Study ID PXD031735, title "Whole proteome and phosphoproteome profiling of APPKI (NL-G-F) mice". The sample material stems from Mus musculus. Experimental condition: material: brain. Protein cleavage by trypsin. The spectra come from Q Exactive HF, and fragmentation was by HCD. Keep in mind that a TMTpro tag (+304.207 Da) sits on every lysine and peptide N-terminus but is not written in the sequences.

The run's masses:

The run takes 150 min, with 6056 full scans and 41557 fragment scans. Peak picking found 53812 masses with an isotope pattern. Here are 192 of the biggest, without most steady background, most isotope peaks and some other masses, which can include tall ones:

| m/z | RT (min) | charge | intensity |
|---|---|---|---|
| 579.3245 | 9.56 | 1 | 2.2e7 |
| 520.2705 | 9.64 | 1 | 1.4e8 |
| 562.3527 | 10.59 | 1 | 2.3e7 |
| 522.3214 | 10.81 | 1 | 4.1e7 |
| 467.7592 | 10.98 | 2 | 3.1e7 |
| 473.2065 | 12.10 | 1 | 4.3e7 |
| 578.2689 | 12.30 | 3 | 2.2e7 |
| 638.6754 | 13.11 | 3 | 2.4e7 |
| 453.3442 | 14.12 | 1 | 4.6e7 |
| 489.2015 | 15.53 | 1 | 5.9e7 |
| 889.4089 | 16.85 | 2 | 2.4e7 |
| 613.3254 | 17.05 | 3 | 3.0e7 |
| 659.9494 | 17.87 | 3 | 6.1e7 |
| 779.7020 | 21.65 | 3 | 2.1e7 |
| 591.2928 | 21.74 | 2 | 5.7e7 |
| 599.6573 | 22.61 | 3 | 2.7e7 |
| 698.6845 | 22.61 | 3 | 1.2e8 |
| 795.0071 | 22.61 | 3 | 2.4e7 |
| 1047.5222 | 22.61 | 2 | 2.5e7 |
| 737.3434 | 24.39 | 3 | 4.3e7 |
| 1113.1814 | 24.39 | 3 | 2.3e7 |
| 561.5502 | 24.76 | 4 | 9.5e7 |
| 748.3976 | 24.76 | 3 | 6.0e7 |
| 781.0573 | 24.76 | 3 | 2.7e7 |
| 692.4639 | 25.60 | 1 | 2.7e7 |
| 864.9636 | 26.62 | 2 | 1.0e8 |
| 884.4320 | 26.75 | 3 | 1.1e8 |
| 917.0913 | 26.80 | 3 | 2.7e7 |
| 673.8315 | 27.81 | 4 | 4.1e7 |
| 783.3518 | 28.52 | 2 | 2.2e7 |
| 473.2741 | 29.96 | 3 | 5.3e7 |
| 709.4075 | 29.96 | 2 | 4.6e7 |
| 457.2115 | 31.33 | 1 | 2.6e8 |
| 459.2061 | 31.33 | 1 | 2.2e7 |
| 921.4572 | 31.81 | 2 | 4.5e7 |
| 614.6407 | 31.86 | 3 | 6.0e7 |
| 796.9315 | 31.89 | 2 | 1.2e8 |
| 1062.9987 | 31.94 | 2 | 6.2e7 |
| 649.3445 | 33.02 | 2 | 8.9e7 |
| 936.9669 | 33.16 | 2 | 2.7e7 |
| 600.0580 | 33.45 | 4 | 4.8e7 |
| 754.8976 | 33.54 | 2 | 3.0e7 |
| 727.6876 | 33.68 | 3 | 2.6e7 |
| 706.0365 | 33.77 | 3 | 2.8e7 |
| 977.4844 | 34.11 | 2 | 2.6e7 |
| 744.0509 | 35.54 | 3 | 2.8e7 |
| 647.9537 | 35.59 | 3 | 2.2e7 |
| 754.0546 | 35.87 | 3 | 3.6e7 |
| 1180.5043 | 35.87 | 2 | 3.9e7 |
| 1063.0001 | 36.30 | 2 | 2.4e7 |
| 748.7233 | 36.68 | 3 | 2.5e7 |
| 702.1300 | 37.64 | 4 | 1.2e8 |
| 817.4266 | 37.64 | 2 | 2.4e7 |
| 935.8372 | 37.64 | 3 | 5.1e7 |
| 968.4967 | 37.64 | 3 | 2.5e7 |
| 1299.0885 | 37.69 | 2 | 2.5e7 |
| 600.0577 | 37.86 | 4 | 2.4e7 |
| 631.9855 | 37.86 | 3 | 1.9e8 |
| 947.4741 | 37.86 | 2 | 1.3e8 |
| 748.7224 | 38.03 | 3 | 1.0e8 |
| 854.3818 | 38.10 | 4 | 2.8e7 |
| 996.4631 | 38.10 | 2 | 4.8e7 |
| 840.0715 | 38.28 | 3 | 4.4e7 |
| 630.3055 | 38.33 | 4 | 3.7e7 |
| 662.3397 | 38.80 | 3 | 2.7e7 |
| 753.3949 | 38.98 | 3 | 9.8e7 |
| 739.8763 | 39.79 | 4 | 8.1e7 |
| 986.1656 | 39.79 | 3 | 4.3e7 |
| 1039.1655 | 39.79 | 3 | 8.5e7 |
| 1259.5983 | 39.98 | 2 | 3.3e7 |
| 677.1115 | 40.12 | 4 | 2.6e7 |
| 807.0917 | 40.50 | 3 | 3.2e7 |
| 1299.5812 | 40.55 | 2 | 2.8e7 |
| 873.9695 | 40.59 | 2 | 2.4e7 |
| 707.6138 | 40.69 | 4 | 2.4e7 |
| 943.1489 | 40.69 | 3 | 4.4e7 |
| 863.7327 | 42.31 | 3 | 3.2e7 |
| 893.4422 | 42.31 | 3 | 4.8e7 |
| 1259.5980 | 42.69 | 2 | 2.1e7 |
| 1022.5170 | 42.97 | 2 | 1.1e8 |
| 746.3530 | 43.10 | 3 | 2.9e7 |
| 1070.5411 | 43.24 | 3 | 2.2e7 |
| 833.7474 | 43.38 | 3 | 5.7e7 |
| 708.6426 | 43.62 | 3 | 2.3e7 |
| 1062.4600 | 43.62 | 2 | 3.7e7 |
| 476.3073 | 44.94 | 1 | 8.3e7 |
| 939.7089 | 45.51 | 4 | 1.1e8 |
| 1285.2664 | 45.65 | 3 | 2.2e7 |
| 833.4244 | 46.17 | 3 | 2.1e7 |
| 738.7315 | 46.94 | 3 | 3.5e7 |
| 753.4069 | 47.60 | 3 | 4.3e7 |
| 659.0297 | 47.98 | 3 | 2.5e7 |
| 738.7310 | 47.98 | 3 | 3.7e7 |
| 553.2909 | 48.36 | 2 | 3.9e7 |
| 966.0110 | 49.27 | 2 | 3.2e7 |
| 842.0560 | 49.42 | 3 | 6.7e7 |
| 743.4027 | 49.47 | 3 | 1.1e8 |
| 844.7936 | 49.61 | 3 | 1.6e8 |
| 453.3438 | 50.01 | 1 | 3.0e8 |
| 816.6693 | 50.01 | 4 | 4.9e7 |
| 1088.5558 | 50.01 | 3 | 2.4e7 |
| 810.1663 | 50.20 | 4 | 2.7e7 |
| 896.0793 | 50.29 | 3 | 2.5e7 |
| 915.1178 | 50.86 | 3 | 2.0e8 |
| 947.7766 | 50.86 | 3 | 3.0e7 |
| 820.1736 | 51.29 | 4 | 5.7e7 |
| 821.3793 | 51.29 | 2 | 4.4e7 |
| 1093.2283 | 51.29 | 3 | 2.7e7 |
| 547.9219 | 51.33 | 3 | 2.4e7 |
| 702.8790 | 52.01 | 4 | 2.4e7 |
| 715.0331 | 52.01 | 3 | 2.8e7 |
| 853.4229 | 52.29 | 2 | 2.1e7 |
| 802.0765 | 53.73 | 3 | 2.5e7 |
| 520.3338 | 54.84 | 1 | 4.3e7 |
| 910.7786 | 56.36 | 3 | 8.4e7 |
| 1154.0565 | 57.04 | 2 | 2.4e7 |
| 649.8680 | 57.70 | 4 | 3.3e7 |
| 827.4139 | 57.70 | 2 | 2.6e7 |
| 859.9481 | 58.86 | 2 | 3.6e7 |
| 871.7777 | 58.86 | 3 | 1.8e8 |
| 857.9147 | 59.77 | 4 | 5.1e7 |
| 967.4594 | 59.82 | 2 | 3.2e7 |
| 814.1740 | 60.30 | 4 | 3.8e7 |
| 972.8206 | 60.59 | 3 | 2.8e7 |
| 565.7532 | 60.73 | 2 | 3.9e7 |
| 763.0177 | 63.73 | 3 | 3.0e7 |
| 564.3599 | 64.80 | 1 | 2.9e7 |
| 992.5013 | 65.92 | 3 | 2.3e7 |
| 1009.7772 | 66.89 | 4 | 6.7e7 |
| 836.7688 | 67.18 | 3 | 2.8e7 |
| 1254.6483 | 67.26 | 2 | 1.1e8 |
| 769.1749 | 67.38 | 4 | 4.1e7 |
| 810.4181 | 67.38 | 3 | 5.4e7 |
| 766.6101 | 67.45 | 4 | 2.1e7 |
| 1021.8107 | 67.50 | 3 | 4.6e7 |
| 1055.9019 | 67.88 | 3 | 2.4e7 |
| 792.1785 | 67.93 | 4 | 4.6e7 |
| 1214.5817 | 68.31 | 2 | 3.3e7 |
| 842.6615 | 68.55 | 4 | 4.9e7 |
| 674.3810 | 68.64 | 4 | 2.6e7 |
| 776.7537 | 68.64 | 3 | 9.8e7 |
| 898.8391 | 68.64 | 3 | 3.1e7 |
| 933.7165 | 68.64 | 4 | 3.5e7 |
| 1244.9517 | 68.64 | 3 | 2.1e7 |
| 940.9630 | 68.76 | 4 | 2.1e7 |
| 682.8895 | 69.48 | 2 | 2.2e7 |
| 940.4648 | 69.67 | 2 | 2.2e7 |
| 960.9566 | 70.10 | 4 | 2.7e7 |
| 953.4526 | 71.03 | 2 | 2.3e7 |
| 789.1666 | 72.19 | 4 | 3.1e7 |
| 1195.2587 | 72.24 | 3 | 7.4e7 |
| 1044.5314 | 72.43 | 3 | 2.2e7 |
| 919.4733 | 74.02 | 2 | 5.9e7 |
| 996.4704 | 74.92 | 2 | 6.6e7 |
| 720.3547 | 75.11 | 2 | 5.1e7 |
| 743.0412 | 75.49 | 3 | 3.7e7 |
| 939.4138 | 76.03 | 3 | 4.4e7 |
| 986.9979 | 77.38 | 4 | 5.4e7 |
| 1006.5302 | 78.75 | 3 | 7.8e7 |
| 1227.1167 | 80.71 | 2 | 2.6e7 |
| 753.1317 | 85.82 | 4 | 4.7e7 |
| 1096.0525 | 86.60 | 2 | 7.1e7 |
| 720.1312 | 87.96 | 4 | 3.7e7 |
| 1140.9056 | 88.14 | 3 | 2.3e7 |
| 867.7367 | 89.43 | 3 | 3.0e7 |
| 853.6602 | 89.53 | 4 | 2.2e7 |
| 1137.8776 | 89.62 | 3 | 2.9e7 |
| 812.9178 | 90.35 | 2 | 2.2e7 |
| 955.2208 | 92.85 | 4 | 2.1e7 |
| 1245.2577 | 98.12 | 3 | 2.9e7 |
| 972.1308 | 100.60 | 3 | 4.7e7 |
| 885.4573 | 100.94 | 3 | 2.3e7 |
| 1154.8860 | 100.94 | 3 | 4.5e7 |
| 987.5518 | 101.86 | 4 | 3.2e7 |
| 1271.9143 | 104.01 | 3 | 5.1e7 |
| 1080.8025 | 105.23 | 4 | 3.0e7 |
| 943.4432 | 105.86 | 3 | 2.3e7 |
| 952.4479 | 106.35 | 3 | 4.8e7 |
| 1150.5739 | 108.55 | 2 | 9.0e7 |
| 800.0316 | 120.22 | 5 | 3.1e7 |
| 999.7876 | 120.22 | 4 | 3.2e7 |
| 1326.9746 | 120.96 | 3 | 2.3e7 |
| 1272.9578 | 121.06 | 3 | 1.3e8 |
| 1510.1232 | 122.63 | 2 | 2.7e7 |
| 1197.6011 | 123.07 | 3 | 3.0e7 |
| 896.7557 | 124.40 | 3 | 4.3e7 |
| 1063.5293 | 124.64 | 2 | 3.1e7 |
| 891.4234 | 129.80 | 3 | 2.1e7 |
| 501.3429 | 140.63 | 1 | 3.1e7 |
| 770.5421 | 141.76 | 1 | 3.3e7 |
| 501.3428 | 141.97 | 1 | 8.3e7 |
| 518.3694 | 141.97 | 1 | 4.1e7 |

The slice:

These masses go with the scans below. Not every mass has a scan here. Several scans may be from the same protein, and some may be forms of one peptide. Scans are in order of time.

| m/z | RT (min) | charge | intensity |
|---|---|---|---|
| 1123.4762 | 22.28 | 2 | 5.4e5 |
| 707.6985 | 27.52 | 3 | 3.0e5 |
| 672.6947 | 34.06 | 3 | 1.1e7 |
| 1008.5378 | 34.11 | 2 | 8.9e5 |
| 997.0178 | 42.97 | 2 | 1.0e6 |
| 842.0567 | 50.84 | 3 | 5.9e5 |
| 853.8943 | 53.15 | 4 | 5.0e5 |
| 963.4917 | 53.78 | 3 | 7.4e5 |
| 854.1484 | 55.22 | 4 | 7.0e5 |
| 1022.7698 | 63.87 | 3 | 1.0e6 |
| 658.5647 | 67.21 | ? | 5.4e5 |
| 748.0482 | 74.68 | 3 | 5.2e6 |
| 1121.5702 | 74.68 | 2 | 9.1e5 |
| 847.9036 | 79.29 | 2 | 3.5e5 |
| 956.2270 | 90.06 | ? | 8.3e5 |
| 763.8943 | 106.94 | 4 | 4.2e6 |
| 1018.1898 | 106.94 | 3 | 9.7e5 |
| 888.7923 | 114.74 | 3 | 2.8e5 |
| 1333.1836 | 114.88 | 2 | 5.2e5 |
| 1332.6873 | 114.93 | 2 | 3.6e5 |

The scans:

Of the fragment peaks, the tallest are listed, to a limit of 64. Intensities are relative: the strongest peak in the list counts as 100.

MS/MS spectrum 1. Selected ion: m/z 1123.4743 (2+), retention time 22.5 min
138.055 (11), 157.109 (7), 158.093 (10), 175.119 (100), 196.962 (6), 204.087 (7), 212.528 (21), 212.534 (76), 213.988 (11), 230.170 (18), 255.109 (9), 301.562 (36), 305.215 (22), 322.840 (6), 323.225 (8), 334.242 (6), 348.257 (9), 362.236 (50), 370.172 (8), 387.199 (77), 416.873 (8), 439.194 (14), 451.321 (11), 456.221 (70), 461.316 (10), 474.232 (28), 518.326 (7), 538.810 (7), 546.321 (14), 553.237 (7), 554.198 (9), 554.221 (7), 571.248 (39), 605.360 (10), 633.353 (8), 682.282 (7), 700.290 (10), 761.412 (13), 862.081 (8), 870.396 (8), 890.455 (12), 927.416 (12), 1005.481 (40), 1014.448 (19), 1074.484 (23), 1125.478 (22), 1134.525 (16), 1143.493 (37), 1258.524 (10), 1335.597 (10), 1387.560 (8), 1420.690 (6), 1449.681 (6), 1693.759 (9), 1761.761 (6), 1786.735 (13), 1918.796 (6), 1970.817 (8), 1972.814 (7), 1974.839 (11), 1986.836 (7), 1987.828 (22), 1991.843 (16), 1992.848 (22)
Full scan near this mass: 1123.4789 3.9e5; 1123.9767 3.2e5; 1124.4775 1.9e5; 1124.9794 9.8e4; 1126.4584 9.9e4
Fragment assignments: 175.119: y1 +R, 387.199: y3 +PD, 554.198: y4 +S(+79.97), 362.236: b1 +G, 546.321: b3 +PS, 633.353: b4 +S, 761.412: b5 +Q, 890.455: b6 +E, 1005.481: b7 +D, 1134.525: b8 +E, 1335.597: b11 +SGG, 157.109: y1-H2O, 158.093: y1-NH3, 370.172: y3-NH3, 456.221: y4-H3PO4, 571.248: y5-H3PO4, 700.290: y6-H3PO4, 870.396: y8-H3PO4, 927.416: y9-H3PO4, 1014.448: y10-H3PO4, 1143.493: y11-H3PO4, 1258.524: y12-H3PO4, 1387.560: y13-H3PO4, 1786.735: y17-H3PO4, 1761.761: b15-H3PO4, 334.242: a1, 518.326: a3, 605.360: a4, 1074.484: precursor-H3PO4++, 305.215: whole tag
Top candidate: GPSSQEDESGGLEDS(+79.97)PDR (secure, 99%)
From: Erythrocyte membrane protein band 4.1 like 1 (Epb41l1, E9PV14)

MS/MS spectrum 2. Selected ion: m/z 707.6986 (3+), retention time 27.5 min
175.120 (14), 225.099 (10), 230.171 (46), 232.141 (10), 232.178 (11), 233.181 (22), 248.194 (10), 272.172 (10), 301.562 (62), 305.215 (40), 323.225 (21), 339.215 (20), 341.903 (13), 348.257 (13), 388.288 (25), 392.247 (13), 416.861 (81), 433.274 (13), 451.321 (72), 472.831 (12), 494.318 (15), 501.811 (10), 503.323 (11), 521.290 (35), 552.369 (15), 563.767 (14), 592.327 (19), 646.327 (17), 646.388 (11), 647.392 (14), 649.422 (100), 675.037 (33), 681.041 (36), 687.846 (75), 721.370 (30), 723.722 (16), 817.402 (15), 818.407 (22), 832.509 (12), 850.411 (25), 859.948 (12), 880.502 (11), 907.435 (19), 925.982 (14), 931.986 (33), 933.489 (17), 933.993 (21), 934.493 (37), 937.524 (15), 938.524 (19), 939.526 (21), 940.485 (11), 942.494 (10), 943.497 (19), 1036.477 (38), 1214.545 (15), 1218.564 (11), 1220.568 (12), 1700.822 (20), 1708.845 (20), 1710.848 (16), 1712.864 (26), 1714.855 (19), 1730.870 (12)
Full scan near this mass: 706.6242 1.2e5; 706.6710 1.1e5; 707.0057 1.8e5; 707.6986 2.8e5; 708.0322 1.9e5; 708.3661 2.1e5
Fragment assignments: 451.321: y1 +K, 552.369: y2 +T, 649.422: y3 +P, 392.247: b1 +S, 521.290: b2 +E, 592.327: b3 +A, 721.370: b4 +E, 850.411: b5 +E, 907.435: b6 +G, 1036.477: b7 +E, 646.327: b9++ +VR, 494.318: y6-H3PO4++, 687.846: b10-H3PO4++, 675.037: precursor-H3PO4+++, 305.215: whole tag
Top candidate: SEAEEGEVRT(+79.97)PTK (secure, 99%)
From: Erythrocyte membrane protein band 4.1 like 1 (Epb41l1, E9PV14)

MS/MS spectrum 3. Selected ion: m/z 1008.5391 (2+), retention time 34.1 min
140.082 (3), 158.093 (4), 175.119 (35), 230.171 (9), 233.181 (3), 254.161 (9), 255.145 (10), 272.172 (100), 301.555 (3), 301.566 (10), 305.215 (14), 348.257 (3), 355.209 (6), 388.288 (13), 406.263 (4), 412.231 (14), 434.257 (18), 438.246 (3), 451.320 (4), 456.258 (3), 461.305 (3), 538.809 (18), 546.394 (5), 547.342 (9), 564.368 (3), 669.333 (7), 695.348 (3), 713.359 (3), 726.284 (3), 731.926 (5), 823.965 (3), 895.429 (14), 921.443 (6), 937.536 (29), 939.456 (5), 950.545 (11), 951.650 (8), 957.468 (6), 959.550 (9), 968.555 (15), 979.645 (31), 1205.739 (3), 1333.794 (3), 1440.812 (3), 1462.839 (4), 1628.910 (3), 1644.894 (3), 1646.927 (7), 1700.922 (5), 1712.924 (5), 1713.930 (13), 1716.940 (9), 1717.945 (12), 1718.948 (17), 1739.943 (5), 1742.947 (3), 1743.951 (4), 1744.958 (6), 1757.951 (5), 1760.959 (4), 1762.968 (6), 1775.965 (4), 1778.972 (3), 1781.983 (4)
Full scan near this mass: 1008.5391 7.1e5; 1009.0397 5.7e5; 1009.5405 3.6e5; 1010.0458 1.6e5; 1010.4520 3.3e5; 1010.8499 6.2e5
Fragment assignments: 175.119: y1 +R, 272.172: y2 +P, 434.257: b1 +E, 547.342: b2 +L, 979.645: b3 +K, 1205.739: b5 +PE, 1333.794: b6 +Q, 1462.839: b7 +E, 731.926: b7++, 158.093: y1-NH3, 254.161: y2-H2O, 255.145: y2-NH3, 355.209: y3-H3PO4, 456.258: y4-H3PO4, 713.359: y6-H3PO4, 939.456: y8-H3PO4, 1646.927: b9-H3PO4, 823.965: b9-H3PO4++, 406.263: a1, 951.650: a3, 959.550: precursor-H3PO4++, 546.394: internal LK, 305.215: whole tag
Top candidate: ELKPEQETT(+79.97)PR (secure, 98%)
From: Erythrocyte membrane protein band 4.1 like 1 (Epb41l1, E9PV14)

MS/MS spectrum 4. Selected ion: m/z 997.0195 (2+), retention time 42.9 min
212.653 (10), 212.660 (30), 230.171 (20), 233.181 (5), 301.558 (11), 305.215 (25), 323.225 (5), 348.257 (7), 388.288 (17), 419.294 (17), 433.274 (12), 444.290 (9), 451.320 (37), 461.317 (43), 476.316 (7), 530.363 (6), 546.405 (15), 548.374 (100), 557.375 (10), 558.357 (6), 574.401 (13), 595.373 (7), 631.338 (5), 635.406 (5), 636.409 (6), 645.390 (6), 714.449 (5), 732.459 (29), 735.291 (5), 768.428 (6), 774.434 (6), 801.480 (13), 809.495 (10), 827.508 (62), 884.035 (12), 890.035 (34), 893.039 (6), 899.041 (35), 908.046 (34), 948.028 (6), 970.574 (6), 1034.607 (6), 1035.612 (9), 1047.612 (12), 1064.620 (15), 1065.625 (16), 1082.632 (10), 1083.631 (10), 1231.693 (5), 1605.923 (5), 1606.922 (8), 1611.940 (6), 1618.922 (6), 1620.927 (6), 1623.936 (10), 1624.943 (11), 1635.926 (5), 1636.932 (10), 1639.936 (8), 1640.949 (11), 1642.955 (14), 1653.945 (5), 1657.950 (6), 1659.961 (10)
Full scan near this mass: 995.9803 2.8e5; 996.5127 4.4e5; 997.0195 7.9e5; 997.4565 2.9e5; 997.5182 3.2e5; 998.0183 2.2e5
Fragment assignments: 451.320: y1 +K, 548.374: y2 +P, 635.406: y3 +S, 732.459: y4 +P, 461.317: b1 +R, 574.401: b2 +L, 530.363: y2-H2O, 714.449: y4-H2O, 801.480: y5-H3PO4, 557.375: b2-NH3, 827.508: b5-H3PO4, 546.405: a2, 305.215: whole tag, 636.409: y3 isotope
Top candidate: RLPSS(+79.97)PAS(+79.97)PSPK via the M+1 peak (favoured, 65%); alternatively RLPS(+79.97)SPAS(+79.97)PSPK via the M+1 peak (outside chance, 20%); alternatively RLPSS(+79.97)PASPS(+79.97)PK via the M+1 peak (outside chance, 10%)
The peaks do not settle the modification site.
From: Erythrocyte membrane protein band 4.1 like 1 (Epb41l1, E9PV14)

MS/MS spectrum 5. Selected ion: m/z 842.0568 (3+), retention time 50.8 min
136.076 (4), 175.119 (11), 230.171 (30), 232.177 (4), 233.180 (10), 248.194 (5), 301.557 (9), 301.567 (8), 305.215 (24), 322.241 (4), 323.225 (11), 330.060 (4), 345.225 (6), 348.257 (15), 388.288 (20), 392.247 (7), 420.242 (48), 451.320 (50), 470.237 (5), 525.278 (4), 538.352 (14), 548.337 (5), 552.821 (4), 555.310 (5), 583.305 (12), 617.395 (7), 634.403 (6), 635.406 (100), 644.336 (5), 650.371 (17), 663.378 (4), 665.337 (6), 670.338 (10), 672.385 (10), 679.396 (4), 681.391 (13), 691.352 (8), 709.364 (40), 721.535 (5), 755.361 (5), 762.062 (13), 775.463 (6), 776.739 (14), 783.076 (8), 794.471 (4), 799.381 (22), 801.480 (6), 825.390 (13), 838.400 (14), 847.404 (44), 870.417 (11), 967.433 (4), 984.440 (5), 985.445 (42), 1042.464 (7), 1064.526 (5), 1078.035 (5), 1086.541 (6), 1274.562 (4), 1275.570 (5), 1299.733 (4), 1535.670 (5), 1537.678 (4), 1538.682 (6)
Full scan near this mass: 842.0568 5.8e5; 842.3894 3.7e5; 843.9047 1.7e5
Fragment assignments: 451.320: y1 +K, 538.352: y2 +S, 635.406: y3 +P, 420.242: b1 +D, 583.305: b2 +Y, 670.338: b3 +S, 799.381: b4 +E, 870.417: b5 +A, 985.445: b6 +D, 1042.464: b7 +G, 617.395: y3-H2O, 552.821: y7-H3PO4++, 967.433: b6-H2O, 755.361: b11-H3PO4++, 392.247: a1, 555.310: a2, 136.076: Y immonium, 305.215: whole tag
Top candidate: DYSEADGLS(+79.97)ERTT(+79.97)PSK (favoured, 80%); alternatively DYSEADGLS(+79.97)ERT(+79.97)TPSK (outside chance, 15%)
The peaks do not settle the modification site.
From: Erythrocyte membrane protein band 4.1 like 1 (Epb41l1, E9PV14)

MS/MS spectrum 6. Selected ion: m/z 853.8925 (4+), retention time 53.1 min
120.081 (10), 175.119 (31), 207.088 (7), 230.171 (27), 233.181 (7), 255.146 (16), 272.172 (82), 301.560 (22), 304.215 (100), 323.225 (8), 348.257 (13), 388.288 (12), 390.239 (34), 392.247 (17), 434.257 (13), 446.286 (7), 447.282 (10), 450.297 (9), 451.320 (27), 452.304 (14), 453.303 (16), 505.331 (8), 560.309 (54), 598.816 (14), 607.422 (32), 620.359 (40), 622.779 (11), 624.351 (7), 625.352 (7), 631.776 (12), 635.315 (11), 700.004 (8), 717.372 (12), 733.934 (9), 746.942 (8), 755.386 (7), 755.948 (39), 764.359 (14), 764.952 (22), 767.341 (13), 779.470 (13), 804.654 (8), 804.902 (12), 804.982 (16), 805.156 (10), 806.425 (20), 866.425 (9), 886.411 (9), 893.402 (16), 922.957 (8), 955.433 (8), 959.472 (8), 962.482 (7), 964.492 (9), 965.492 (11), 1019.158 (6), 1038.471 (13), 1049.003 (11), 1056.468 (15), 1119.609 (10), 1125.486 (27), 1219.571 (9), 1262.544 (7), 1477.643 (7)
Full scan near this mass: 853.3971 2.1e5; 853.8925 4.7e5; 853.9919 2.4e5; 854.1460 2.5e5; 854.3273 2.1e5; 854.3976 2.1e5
Fragment assignments: 175.119: y1 +R, 607.422: y2 +K, 304.215: y2++, 779.470: y4 +GD, 390.239: y4++, 1119.609: y8, 560.309: y8++, 392.247: b1 +S, 505.331: b2 +L, 620.359: b3 +D, 806.425: b5 +GE, 598.816: b8++ +FSR, 717.372: b11-H3PO4++, 120.081: F immonium
Top candidate: SLDGEFSRPAS(+79.97)VS(+79.97)ENHDAGPDGDKR via the M+1 peak (uncertain, 50%); alternatively SLDGEFSRPAS(+79.97)VS(+79.97)EN(+0.98)HDAGPDGDKR (outside chance, 30%); alternatively SLDGEFS(+79.97)RPASVS(+79.97)ENHDAGPDGDKR via the M+1 peak (outside chance, 5%)
From: Erythrocyte membrane protein band 4.1 like 1 (Epb41l1, E9PV14)

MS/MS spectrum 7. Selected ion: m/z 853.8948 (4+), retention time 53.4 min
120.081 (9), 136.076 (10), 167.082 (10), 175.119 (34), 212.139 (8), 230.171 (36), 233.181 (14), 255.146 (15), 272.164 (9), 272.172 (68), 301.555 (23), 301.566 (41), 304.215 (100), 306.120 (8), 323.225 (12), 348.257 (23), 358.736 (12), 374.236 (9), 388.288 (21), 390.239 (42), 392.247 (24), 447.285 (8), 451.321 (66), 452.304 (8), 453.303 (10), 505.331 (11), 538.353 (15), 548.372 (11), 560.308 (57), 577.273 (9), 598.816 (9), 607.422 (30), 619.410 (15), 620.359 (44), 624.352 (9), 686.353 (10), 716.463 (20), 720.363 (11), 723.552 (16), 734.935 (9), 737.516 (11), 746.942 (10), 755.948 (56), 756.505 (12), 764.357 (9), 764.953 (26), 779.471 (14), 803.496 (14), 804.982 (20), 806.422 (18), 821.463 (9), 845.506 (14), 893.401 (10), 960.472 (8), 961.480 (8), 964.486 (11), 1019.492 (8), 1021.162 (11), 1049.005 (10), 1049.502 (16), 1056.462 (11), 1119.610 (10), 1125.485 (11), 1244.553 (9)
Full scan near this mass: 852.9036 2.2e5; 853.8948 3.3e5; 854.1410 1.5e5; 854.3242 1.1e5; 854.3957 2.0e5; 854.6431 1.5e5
Fragment assignments: 175.119: y1 +R, 607.422: y2 +K, 304.215: y2++, 779.471: y4 +GD, 390.239: y4++, 1119.610: y8, 560.308: y8++, 686.353: y10++ +HD, 392.247: b1 +S, 505.331: b2 +L, 620.359: b3 +D, 806.422: b5 +GE, 598.816: b8++ +FSR, 120.081: F immonium
Top candidate: SLDGEFSRPAS(+79.97)VS(+79.97)ENHDAGPDGDKR via the M+1 peak (uncertain, 40%); alternatively SLDGEFS(+79.97)RPASVS(+79.97)ENHDAGPDGDKR via the M+1 peak (outside chance, 25%); alternatively SLDGEFS(+79.97)RPAS(+79.97)VSENHDAGPDGDKR via the M+1 peak (outside chance, 20%)
The peaks do not settle the modification site.
From: Erythrocyte membrane protein band 4.1 like 1 (Epb41l1, E9PV14)

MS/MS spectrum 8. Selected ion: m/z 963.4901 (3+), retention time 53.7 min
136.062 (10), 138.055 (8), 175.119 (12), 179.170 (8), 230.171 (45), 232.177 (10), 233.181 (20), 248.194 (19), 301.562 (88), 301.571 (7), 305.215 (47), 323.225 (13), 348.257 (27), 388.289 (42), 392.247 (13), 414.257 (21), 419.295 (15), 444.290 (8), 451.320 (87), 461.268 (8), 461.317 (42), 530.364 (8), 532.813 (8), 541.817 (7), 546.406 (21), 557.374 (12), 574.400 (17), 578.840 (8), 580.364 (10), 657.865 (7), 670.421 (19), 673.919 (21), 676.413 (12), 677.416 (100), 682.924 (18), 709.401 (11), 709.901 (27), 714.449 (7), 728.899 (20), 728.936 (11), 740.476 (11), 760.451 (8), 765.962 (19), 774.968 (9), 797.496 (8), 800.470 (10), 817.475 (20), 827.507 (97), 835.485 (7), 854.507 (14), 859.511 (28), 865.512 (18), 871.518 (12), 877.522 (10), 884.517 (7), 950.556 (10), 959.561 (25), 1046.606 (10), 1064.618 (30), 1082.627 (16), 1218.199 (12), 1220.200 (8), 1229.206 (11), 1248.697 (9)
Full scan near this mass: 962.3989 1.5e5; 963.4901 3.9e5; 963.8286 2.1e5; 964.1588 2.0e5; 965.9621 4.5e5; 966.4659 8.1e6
Fragment assignments: 451.320: y1 +K, 580.364: y2 +E, 677.416: y3 +P, 461.317: b1 +R, 574.400: b2 +L, 760.451: y4-H3PO4, 817.475: y5-H3PO4, 673.919: y7-H3PO4++, 557.374: b2-NH3, 740.476: b4-H2O, 827.507: b5-H3PO4, 414.257: b5-H3PO4++, 1082.627: b8-H3PO4, 541.817: b8-H3PO4++, 546.406: a2, 305.215: whole tag
Top candidate: RLPSS(+79.97)PASPS(+79.97)PKGT(+79.97)PEK (favoured, 75%); alternatively RLPS(+79.97)SPASPS(+79.97)PKGT(+79.97)PEK (outside chance, 15%)
The peaks do not settle the modification site.
From: Erythrocyte membrane protein band 4.1 like 1 (Epb41l1, E9PV14)

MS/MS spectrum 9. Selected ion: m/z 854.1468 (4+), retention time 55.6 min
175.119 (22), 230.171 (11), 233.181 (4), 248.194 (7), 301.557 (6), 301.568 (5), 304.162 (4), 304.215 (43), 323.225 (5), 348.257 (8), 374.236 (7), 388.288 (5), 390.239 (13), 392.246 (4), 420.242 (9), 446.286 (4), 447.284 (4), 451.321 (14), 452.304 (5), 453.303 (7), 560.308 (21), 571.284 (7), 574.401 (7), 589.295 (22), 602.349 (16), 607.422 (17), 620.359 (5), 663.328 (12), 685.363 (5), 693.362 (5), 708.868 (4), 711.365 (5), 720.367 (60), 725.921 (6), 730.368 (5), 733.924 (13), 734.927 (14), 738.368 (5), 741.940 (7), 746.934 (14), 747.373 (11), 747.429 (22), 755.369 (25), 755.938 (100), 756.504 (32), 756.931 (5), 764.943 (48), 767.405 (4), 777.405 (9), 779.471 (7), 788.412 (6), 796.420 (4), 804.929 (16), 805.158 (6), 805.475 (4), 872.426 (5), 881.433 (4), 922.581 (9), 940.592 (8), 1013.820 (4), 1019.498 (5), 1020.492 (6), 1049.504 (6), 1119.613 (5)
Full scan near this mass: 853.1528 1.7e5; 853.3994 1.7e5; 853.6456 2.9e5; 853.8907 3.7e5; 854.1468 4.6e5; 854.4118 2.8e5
Fragment assignments: 175.119: y1 +R, 607.422: y2 +K, 304.215: y2++, 779.471: y4 +GD, 390.239: y4++, 1119.613: y8, 560.308: y8++, 1019.498: y17-H3PO4++, 602.349: b3-H3PO4, 788.412: b5-H3PO4
Top candidate: S(+79.97)LDGEFSRPASVS(+79.97)ENHDAGPDGDKR via the M+2 peak (outside chance, 20%); alternatively S(+79.97)LDGEFSRPAS(+79.97)VSENHDAGPDGDKR via the M+2 peak (outside chance, 20%); alternatively SLDGEFS(+79.97)RPASVS(+79.97)ENHDAGPDGDKR via the M+2 peak (outside chance, 15%); alternatively SLDGEFS(+79.97)RPAS(+79.97)VSENHDAGPDGDKR via the M+2 peak (outside chance, 15%)
The peaks do not settle the modification site.
From: Erythrocyte membrane protein band 4.1 like 1 (Epb41l1, E9PV14), if the peptide is right

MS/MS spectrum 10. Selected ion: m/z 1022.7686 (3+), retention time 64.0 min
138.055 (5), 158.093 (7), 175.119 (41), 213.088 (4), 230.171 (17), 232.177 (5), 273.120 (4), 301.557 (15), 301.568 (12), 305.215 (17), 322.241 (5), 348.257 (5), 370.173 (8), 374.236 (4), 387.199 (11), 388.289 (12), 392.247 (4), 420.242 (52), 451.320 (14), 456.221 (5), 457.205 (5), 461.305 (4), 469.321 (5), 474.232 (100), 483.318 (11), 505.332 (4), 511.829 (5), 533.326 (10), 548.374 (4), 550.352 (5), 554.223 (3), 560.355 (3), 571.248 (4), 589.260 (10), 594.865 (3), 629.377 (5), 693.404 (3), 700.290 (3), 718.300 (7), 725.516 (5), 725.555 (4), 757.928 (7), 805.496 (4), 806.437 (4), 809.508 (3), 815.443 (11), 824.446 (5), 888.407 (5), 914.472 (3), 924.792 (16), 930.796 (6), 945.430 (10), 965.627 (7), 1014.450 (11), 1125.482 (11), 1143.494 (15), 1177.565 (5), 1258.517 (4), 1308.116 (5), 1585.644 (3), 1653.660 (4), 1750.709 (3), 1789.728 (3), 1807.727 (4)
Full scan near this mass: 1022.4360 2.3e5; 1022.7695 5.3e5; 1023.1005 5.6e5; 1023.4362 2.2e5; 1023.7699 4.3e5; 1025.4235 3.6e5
Fragment assignments: 175.119: y1 +R, 387.199: y3 +PD, 474.232: y4 +S, 589.260: y5 +D, 718.300: y6 +E, 888.407: y8 +GL, 945.430: y9 +G, 420.242: b1 +D, 533.326: b2 +L, 965.627: b3 +K, 483.318: b3++, 511.829: b4++ +G, 560.355: b5++ +P, 158.093: y1-NH3, 273.120: y2-NH3, 370.173: y3-NH3, 456.221: y4-H2O, 457.205: y4-NH3, 571.248: y5-H2O, 700.290: y6-H2O, 1014.450: y10-H3PO4, 1143.494: y11-H3PO4, 1258.517: y12-H3PO4, 594.865: b6-H3PO4++, 392.247: a1, 505.332: a2, 213.088: internal PD, 305.215: whole tag
Top candidate: DLKGPS(+79.97)S(+79.97)QEDES(+79.97)GGLEDSPDR (secure, 98%)
From: Erythrocyte membrane protein band 4.1 like 1 (Epb41l1, E9PV14)

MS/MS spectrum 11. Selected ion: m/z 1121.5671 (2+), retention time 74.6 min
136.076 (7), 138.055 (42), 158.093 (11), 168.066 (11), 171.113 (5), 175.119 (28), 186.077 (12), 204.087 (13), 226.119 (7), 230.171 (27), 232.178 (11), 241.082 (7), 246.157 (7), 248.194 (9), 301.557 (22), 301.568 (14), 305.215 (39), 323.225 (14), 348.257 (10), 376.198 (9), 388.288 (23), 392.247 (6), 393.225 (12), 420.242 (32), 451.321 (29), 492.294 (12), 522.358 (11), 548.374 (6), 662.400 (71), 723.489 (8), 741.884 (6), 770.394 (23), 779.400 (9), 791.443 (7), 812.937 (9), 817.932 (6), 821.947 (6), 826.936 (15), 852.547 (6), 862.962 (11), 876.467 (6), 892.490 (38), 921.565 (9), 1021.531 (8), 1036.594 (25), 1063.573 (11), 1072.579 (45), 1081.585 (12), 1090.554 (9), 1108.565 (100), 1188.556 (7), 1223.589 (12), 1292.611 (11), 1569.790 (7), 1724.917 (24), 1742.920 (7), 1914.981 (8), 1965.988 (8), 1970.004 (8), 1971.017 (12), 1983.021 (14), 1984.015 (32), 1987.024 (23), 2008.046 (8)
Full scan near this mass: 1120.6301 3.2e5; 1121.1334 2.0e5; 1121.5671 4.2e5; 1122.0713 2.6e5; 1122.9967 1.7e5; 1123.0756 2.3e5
Fragment assignments: 175.119: y1 +R, 246.157: y2 +A, 393.225: y3 +F, 492.294: y4 +V, 662.400: y6 +GL, 791.443: y7 +E, 892.490: y8 +T, 1021.531: y9 +E, 1108.565: y10 +S, 1223.589: y11 +D, 420.242: b1 +D, 852.547: b2 +K, 158.093: y1-NH3, 376.198: y3-NH3, 1090.554: y10-H2O, 1292.611: y12-H3PO4, 1724.917: y13-H3PO4, 862.962: y13-H3PO4++, 921.565: b3-H3PO4, 1036.594: b4-H3PO4, 741.884: b8-H3PO4++, 770.394: b9-H3PO4++, 826.936: b10-H3PO4++, 876.467: b11-H3PO4++, 392.247: a1, 1072.579: precursor-H3PO4++, 171.113: internal GL, 305.215: whole tag
Top candidate: DKS(+79.97)DSETEGLVFAR (secure, 99%)
From: Erythrocyte membrane protein band 4.1 like 1 (Epb41l1, E9PV14)

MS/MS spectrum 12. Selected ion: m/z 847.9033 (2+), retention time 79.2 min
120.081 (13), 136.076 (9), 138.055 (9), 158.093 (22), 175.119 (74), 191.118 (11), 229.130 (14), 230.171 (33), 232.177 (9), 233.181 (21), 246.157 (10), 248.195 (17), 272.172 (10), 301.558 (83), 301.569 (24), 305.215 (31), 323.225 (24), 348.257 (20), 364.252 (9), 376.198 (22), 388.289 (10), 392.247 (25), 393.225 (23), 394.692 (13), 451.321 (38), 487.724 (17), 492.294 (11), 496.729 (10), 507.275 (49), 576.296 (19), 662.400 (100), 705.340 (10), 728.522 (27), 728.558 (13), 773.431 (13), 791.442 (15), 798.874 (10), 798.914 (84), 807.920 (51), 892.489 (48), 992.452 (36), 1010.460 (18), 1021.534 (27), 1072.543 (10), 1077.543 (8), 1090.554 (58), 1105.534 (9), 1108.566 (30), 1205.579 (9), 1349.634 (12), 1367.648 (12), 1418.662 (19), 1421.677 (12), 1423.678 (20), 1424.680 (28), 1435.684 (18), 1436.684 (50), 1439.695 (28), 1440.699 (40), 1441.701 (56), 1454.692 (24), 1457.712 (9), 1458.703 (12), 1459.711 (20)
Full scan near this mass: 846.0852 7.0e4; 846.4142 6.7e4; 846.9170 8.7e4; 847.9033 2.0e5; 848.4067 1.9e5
Against scan 11, the neutral mass is about 547.33 Da lighter. Shared peaks include scan 11's y1, y2, y3, y4, y6, y7, y8 and y9.
Fragment assignments: 175.119: y1 +R, 246.157: y2 +A, 393.225: y3 +F, 492.294: y4 +V, 662.400: y6 +GL, 791.442: y7 +E, 892.489: y8 +T, 1021.534: y9 +E, 392.247: b1 +S, 507.275: b2 +D, 158.093: y1-NH3, 229.130: y2-NH3, 376.198: y3-NH3, 773.431: y7-H2O, 1090.554: y10-H3PO4, 1205.579: y11-H3PO4, 576.296: b3-H3PO4, 705.340: b4-H3PO4, 992.452: b7-H3PO4, 1105.534: b8-H3PO4, 364.252: a1, 798.914: precursor-H3PO4++, 120.081: F immonium, 305.215: whole tag
Top candidate: SDS(+79.97)ETEGLVFAR (secure, 99%)
From: Erythrocyte membrane protein band 4.1 like 1 (Epb41l1, E9PV14)

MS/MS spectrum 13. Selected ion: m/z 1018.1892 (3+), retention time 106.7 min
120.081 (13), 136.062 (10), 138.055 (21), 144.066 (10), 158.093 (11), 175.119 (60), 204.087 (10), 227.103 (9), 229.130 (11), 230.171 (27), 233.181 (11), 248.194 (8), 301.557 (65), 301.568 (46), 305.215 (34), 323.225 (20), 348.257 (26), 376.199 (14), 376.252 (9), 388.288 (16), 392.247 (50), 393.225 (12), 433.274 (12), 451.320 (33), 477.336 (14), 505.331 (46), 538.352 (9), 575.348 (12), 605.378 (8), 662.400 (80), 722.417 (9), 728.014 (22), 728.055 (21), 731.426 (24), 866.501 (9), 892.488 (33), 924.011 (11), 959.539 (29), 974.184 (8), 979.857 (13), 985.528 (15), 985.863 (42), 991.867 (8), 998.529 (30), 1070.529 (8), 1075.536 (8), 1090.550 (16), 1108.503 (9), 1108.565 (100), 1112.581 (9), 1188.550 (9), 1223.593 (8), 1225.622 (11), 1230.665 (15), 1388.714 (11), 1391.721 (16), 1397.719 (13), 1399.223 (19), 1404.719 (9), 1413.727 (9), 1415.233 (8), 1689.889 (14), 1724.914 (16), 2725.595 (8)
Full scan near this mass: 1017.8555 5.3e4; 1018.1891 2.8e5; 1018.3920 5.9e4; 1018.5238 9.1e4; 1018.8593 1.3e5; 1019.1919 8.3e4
Compared with scan 11, the neutral mass is about 810.43 Da heavier. The peaks in common include that scan's y1, y3, y6, y8, y10 and y11. Shifted by that mass: scan 11's b1 to 1230.665 (b8 here).
Fragment assignments: 175.119: y1 +R, 393.225: y3 +FA, 605.378: y5 +LV, 662.400: y6 +G, 892.488: y8 +TE, 1108.565: y10 +SE, 1223.593: y11 +D, 392.247: b1 +S, 505.331: b2 +L, 731.426: b4 +PE, 959.539: b6 +LD, 1230.665: b8 +RD, 158.093: y1-NH3, 229.130: y2-NH3, 376.199: y3-NH3, 1090.550: y10-H2O, 1724.914: y13-H3PO4, 998.529: y15-H3PO4++, 1112.581: y17-H3PO4++, 1225.622: y19-H3PO4++, 866.501: b10-H3PO4++, 924.011: b11-H3PO4++, 477.336: a2, 985.528: precursor-H3PO4+++, 227.103: internal PE, 120.081: F immonium, 305.215: whole tag, 985.863: precursor-H3PO4+++ isotope
Top candidate: SLPELDRDKS(+79.97)DSETEGLVFAR (secure, 99%)
From: Erythrocyte membrane protein band 4.1 like 1 (Epb41l1, E9PV14)

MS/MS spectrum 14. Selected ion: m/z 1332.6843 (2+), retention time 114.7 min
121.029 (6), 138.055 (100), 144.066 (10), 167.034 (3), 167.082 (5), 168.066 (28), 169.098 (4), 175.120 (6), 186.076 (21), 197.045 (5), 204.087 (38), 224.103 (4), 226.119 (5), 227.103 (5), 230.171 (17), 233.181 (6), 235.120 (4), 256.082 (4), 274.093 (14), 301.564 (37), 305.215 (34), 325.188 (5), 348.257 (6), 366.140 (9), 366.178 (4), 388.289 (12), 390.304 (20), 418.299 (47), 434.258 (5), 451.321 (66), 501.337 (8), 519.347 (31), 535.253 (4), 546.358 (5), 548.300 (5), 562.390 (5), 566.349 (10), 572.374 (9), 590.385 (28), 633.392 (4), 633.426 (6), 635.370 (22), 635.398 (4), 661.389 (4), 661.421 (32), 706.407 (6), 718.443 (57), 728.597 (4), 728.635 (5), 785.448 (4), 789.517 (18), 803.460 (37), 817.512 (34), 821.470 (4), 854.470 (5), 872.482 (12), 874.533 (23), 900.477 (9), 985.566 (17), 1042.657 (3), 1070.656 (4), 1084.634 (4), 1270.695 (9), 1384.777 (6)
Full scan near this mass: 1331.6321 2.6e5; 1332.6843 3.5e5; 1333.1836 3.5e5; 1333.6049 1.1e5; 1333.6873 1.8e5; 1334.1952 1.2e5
Fragment assignments: 451.321: y1 +K, 566.349: y2 +D, 418.299: b1 +L, 519.347: b2 +T, 590.385: b3 +A, 661.421: b4 +A, 718.443: b5 +G, 817.512: b6 +V, 874.533: b7 +G, 1070.656: b9 +PV, 1384.777: b12 +QGE, 635.370: y3-H3PO4, 706.407: y4-H3PO4, 803.460: y5-H3PO4, 501.337: b2-H2O, 572.374: b3-H2O, 390.304: a1, 562.390: a3, 633.426: a4, 789.517: a6, 1042.657: a9, 169.098: internal PA, 325.188: internal PVQ, 305.215: whole tag
Top candidate: LTAAGVGPVQGEVLS(+79.97)PAS(+79.97)DK (secure, 99%)
From: Erythrocyte membrane protein band 4.1 like 1 (Epb41l1, E9PV14)

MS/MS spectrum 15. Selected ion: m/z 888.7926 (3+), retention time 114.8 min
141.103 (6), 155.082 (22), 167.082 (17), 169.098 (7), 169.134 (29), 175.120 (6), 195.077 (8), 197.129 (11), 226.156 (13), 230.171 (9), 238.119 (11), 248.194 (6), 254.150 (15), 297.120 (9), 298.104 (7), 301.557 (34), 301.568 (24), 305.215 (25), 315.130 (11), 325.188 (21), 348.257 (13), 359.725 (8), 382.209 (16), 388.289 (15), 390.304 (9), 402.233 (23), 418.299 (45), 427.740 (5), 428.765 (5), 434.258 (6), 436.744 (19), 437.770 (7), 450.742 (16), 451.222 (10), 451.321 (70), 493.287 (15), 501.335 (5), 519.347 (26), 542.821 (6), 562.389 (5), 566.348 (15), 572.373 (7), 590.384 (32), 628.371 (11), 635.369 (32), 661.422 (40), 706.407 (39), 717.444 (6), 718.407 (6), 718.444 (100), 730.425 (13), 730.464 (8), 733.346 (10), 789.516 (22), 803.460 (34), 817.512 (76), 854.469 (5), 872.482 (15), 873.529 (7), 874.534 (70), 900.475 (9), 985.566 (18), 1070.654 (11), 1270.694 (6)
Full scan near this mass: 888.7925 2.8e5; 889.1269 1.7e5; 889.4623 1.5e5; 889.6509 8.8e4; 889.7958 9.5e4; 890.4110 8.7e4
The same neutral mass as scan 14, in a different charge state and at about the same time. The peaks in common include scan 14's b3, b4, b5, b6, b7, b9, y1 and y2.
Fragment assignments: 451.321: y1 +K, 566.348: y2 +D, 733.346: y3 +S(+79.97), 451.222: y5++ +PA, 418.299: b1 +L, 519.347: b2 +T, 590.384: b3 +A, 661.422: b4 +A, 718.444: b5 +G, 817.512: b6 +V, 874.534: b7 +G, 1070.654: b9 +PV, 635.369: y3-H3PO4, 706.407: y4-H3PO4, 803.460: y5-H3PO4, 402.233: y5-H3PO4++, 501.335: b2-H2O, 572.373: b3-H2O, 390.304: a1, 562.389: a3, 789.516: a6, 141.103: internal PA-CO, 155.082: internal GP, 169.098: internal PA, 169.134: internal PV-CO, 197.129: internal PV, 254.150: internal VGP, 297.120: internal QGE-H2O, 315.130: internal QGE, 325.188: internal PVQ, 382.209: internal GPVQ, 305.215: whole tag
Top candidate: LTAAGVGPVQGEVLS(+79.97)PAS(+79.97)DK (secure, 99%)
From: Erythrocyte membrane protein band 4.1 like 1 (Epb41l1, E9PV14)

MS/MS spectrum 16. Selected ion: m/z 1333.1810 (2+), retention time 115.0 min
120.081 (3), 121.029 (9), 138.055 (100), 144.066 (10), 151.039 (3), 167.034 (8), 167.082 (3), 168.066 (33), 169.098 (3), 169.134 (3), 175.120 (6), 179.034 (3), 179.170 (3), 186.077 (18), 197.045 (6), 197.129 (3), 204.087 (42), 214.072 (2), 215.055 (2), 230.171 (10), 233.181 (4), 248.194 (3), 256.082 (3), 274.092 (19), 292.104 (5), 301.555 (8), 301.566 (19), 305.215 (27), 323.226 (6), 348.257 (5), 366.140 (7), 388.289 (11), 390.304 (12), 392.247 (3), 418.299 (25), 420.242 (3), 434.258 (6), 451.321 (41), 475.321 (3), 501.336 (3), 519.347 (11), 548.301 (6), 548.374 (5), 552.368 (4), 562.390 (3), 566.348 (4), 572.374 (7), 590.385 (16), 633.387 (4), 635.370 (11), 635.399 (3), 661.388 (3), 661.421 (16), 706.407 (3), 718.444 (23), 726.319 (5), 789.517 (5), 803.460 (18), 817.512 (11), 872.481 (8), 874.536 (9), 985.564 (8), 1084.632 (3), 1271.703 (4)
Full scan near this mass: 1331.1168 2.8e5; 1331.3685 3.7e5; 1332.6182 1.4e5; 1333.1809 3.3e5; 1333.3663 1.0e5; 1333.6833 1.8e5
Fragment assignments: 451.321: y1 +K, 566.348: y2 +D, 418.299: b1 +L, 519.347: b2 +T, 590.385: b3 +A, 661.421: b4 +A, 718.444: b5 +G, 817.512: b6 +V, 874.536: b7 +G, 635.370: y3-H3PO4, 706.407: y4-H3PO4, 803.460: y5-H3PO4, 501.336: b2-H2O, 572.374: b3-H2O, 390.304: a1, 562.390: a3, 789.517: a6, 305.215: whole tag
Top candidate: LTAAGVGPVQGEVLS(+79.97)PAS(+79.97)DK via the M+1 peak (probable, 95%)
From: Erythrocyte membrane protein band 4.1 like 1 (Epb41l1, E9PV14)

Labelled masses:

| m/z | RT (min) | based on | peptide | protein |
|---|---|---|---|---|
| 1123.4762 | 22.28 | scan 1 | GPSSQEDESGGLEDS(+79.97)PDR | Epb41l1 |
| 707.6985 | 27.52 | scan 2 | SEAEEGEVRT(+79.97)PTK | Epb41l1 |
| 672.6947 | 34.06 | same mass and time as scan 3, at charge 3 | ELKPEQETT(+79.97)PR | Epb41l1 |
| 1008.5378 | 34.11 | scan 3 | ELKPEQETT(+79.97)PR | Epb41l1 |
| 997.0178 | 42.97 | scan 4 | RLPSS(+79.97)PAS(+79.97)PSPK via the M+1 peak (site uncertain) | Epb41l1 |
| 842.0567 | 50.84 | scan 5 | DYSEADGLS(+79.97)ERTT(+79.97)PSK (site uncertain) | Epb41l1 |
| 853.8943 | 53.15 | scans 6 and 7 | SLDGEFSRPAS(+79.97)VS(+79.97)ENHDAGPDGDKR via the M+1 peak (modification uncertain) | Epb41l1 |
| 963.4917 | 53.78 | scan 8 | RLPSS(+79.97)PASPS(+79.97)PKGT(+79.97)PEK (site uncertain) | Epb41l1 |
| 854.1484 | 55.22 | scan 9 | S(+79.97)LDGEFSRPASVS(+79.97)ENHDAGPDGDKR via the M+2 peak (only a guess) | Epb41l1, if the peptide is right |
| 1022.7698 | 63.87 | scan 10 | DLKGPS(+79.97)S(+79.97)QEDES(+79.97)GGLEDSPDR | Epb41l1 |
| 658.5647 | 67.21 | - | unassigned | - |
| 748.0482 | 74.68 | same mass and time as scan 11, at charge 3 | DKS(+79.97)DSETEGLVFAR | Epb41l1 |
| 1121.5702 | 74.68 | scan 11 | DKS(+79.97)DSETEGLVFAR | Epb41l1 |
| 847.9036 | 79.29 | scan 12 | SDS(+79.97)ETEGLVFAR | Epb41l1 |
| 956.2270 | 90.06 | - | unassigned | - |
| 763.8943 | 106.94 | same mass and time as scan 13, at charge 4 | SLPELDRDKS(+79.97)DSETEGLVFAR | Epb41l1 |
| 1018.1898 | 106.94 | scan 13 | SLPELDRDKS(+79.97)DSETEGLVFAR | Epb41l1 |
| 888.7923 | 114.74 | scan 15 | LTAAGVGPVQGEVLS(+79.97)PAS(+79.97)DK | Epb41l1 |
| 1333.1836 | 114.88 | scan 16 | LTAAGVGPVQGEVLS(+79.97)PAS(+79.97)DK via the M+1 peak | Epb41l1 |
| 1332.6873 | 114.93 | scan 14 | LTAAGVGPVQGEVLS(+79.97)PAS(+79.97)DK | Epb41l1 |

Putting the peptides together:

- Scans 1, 2, 3, 4, 5, 6, 7, 8, 10, 11, 12, 13, 14, 15 and 16: 12 peptides of Erythrocyte membrane protein band 4.1 like 1 (Epb41l1, E9PV14). These scans cover residues 67-82, 430-454, 465-477, 480-490, 536-552, 699-718 and 1316-1357 of its 1556 residues. Scan 9 may belong here too.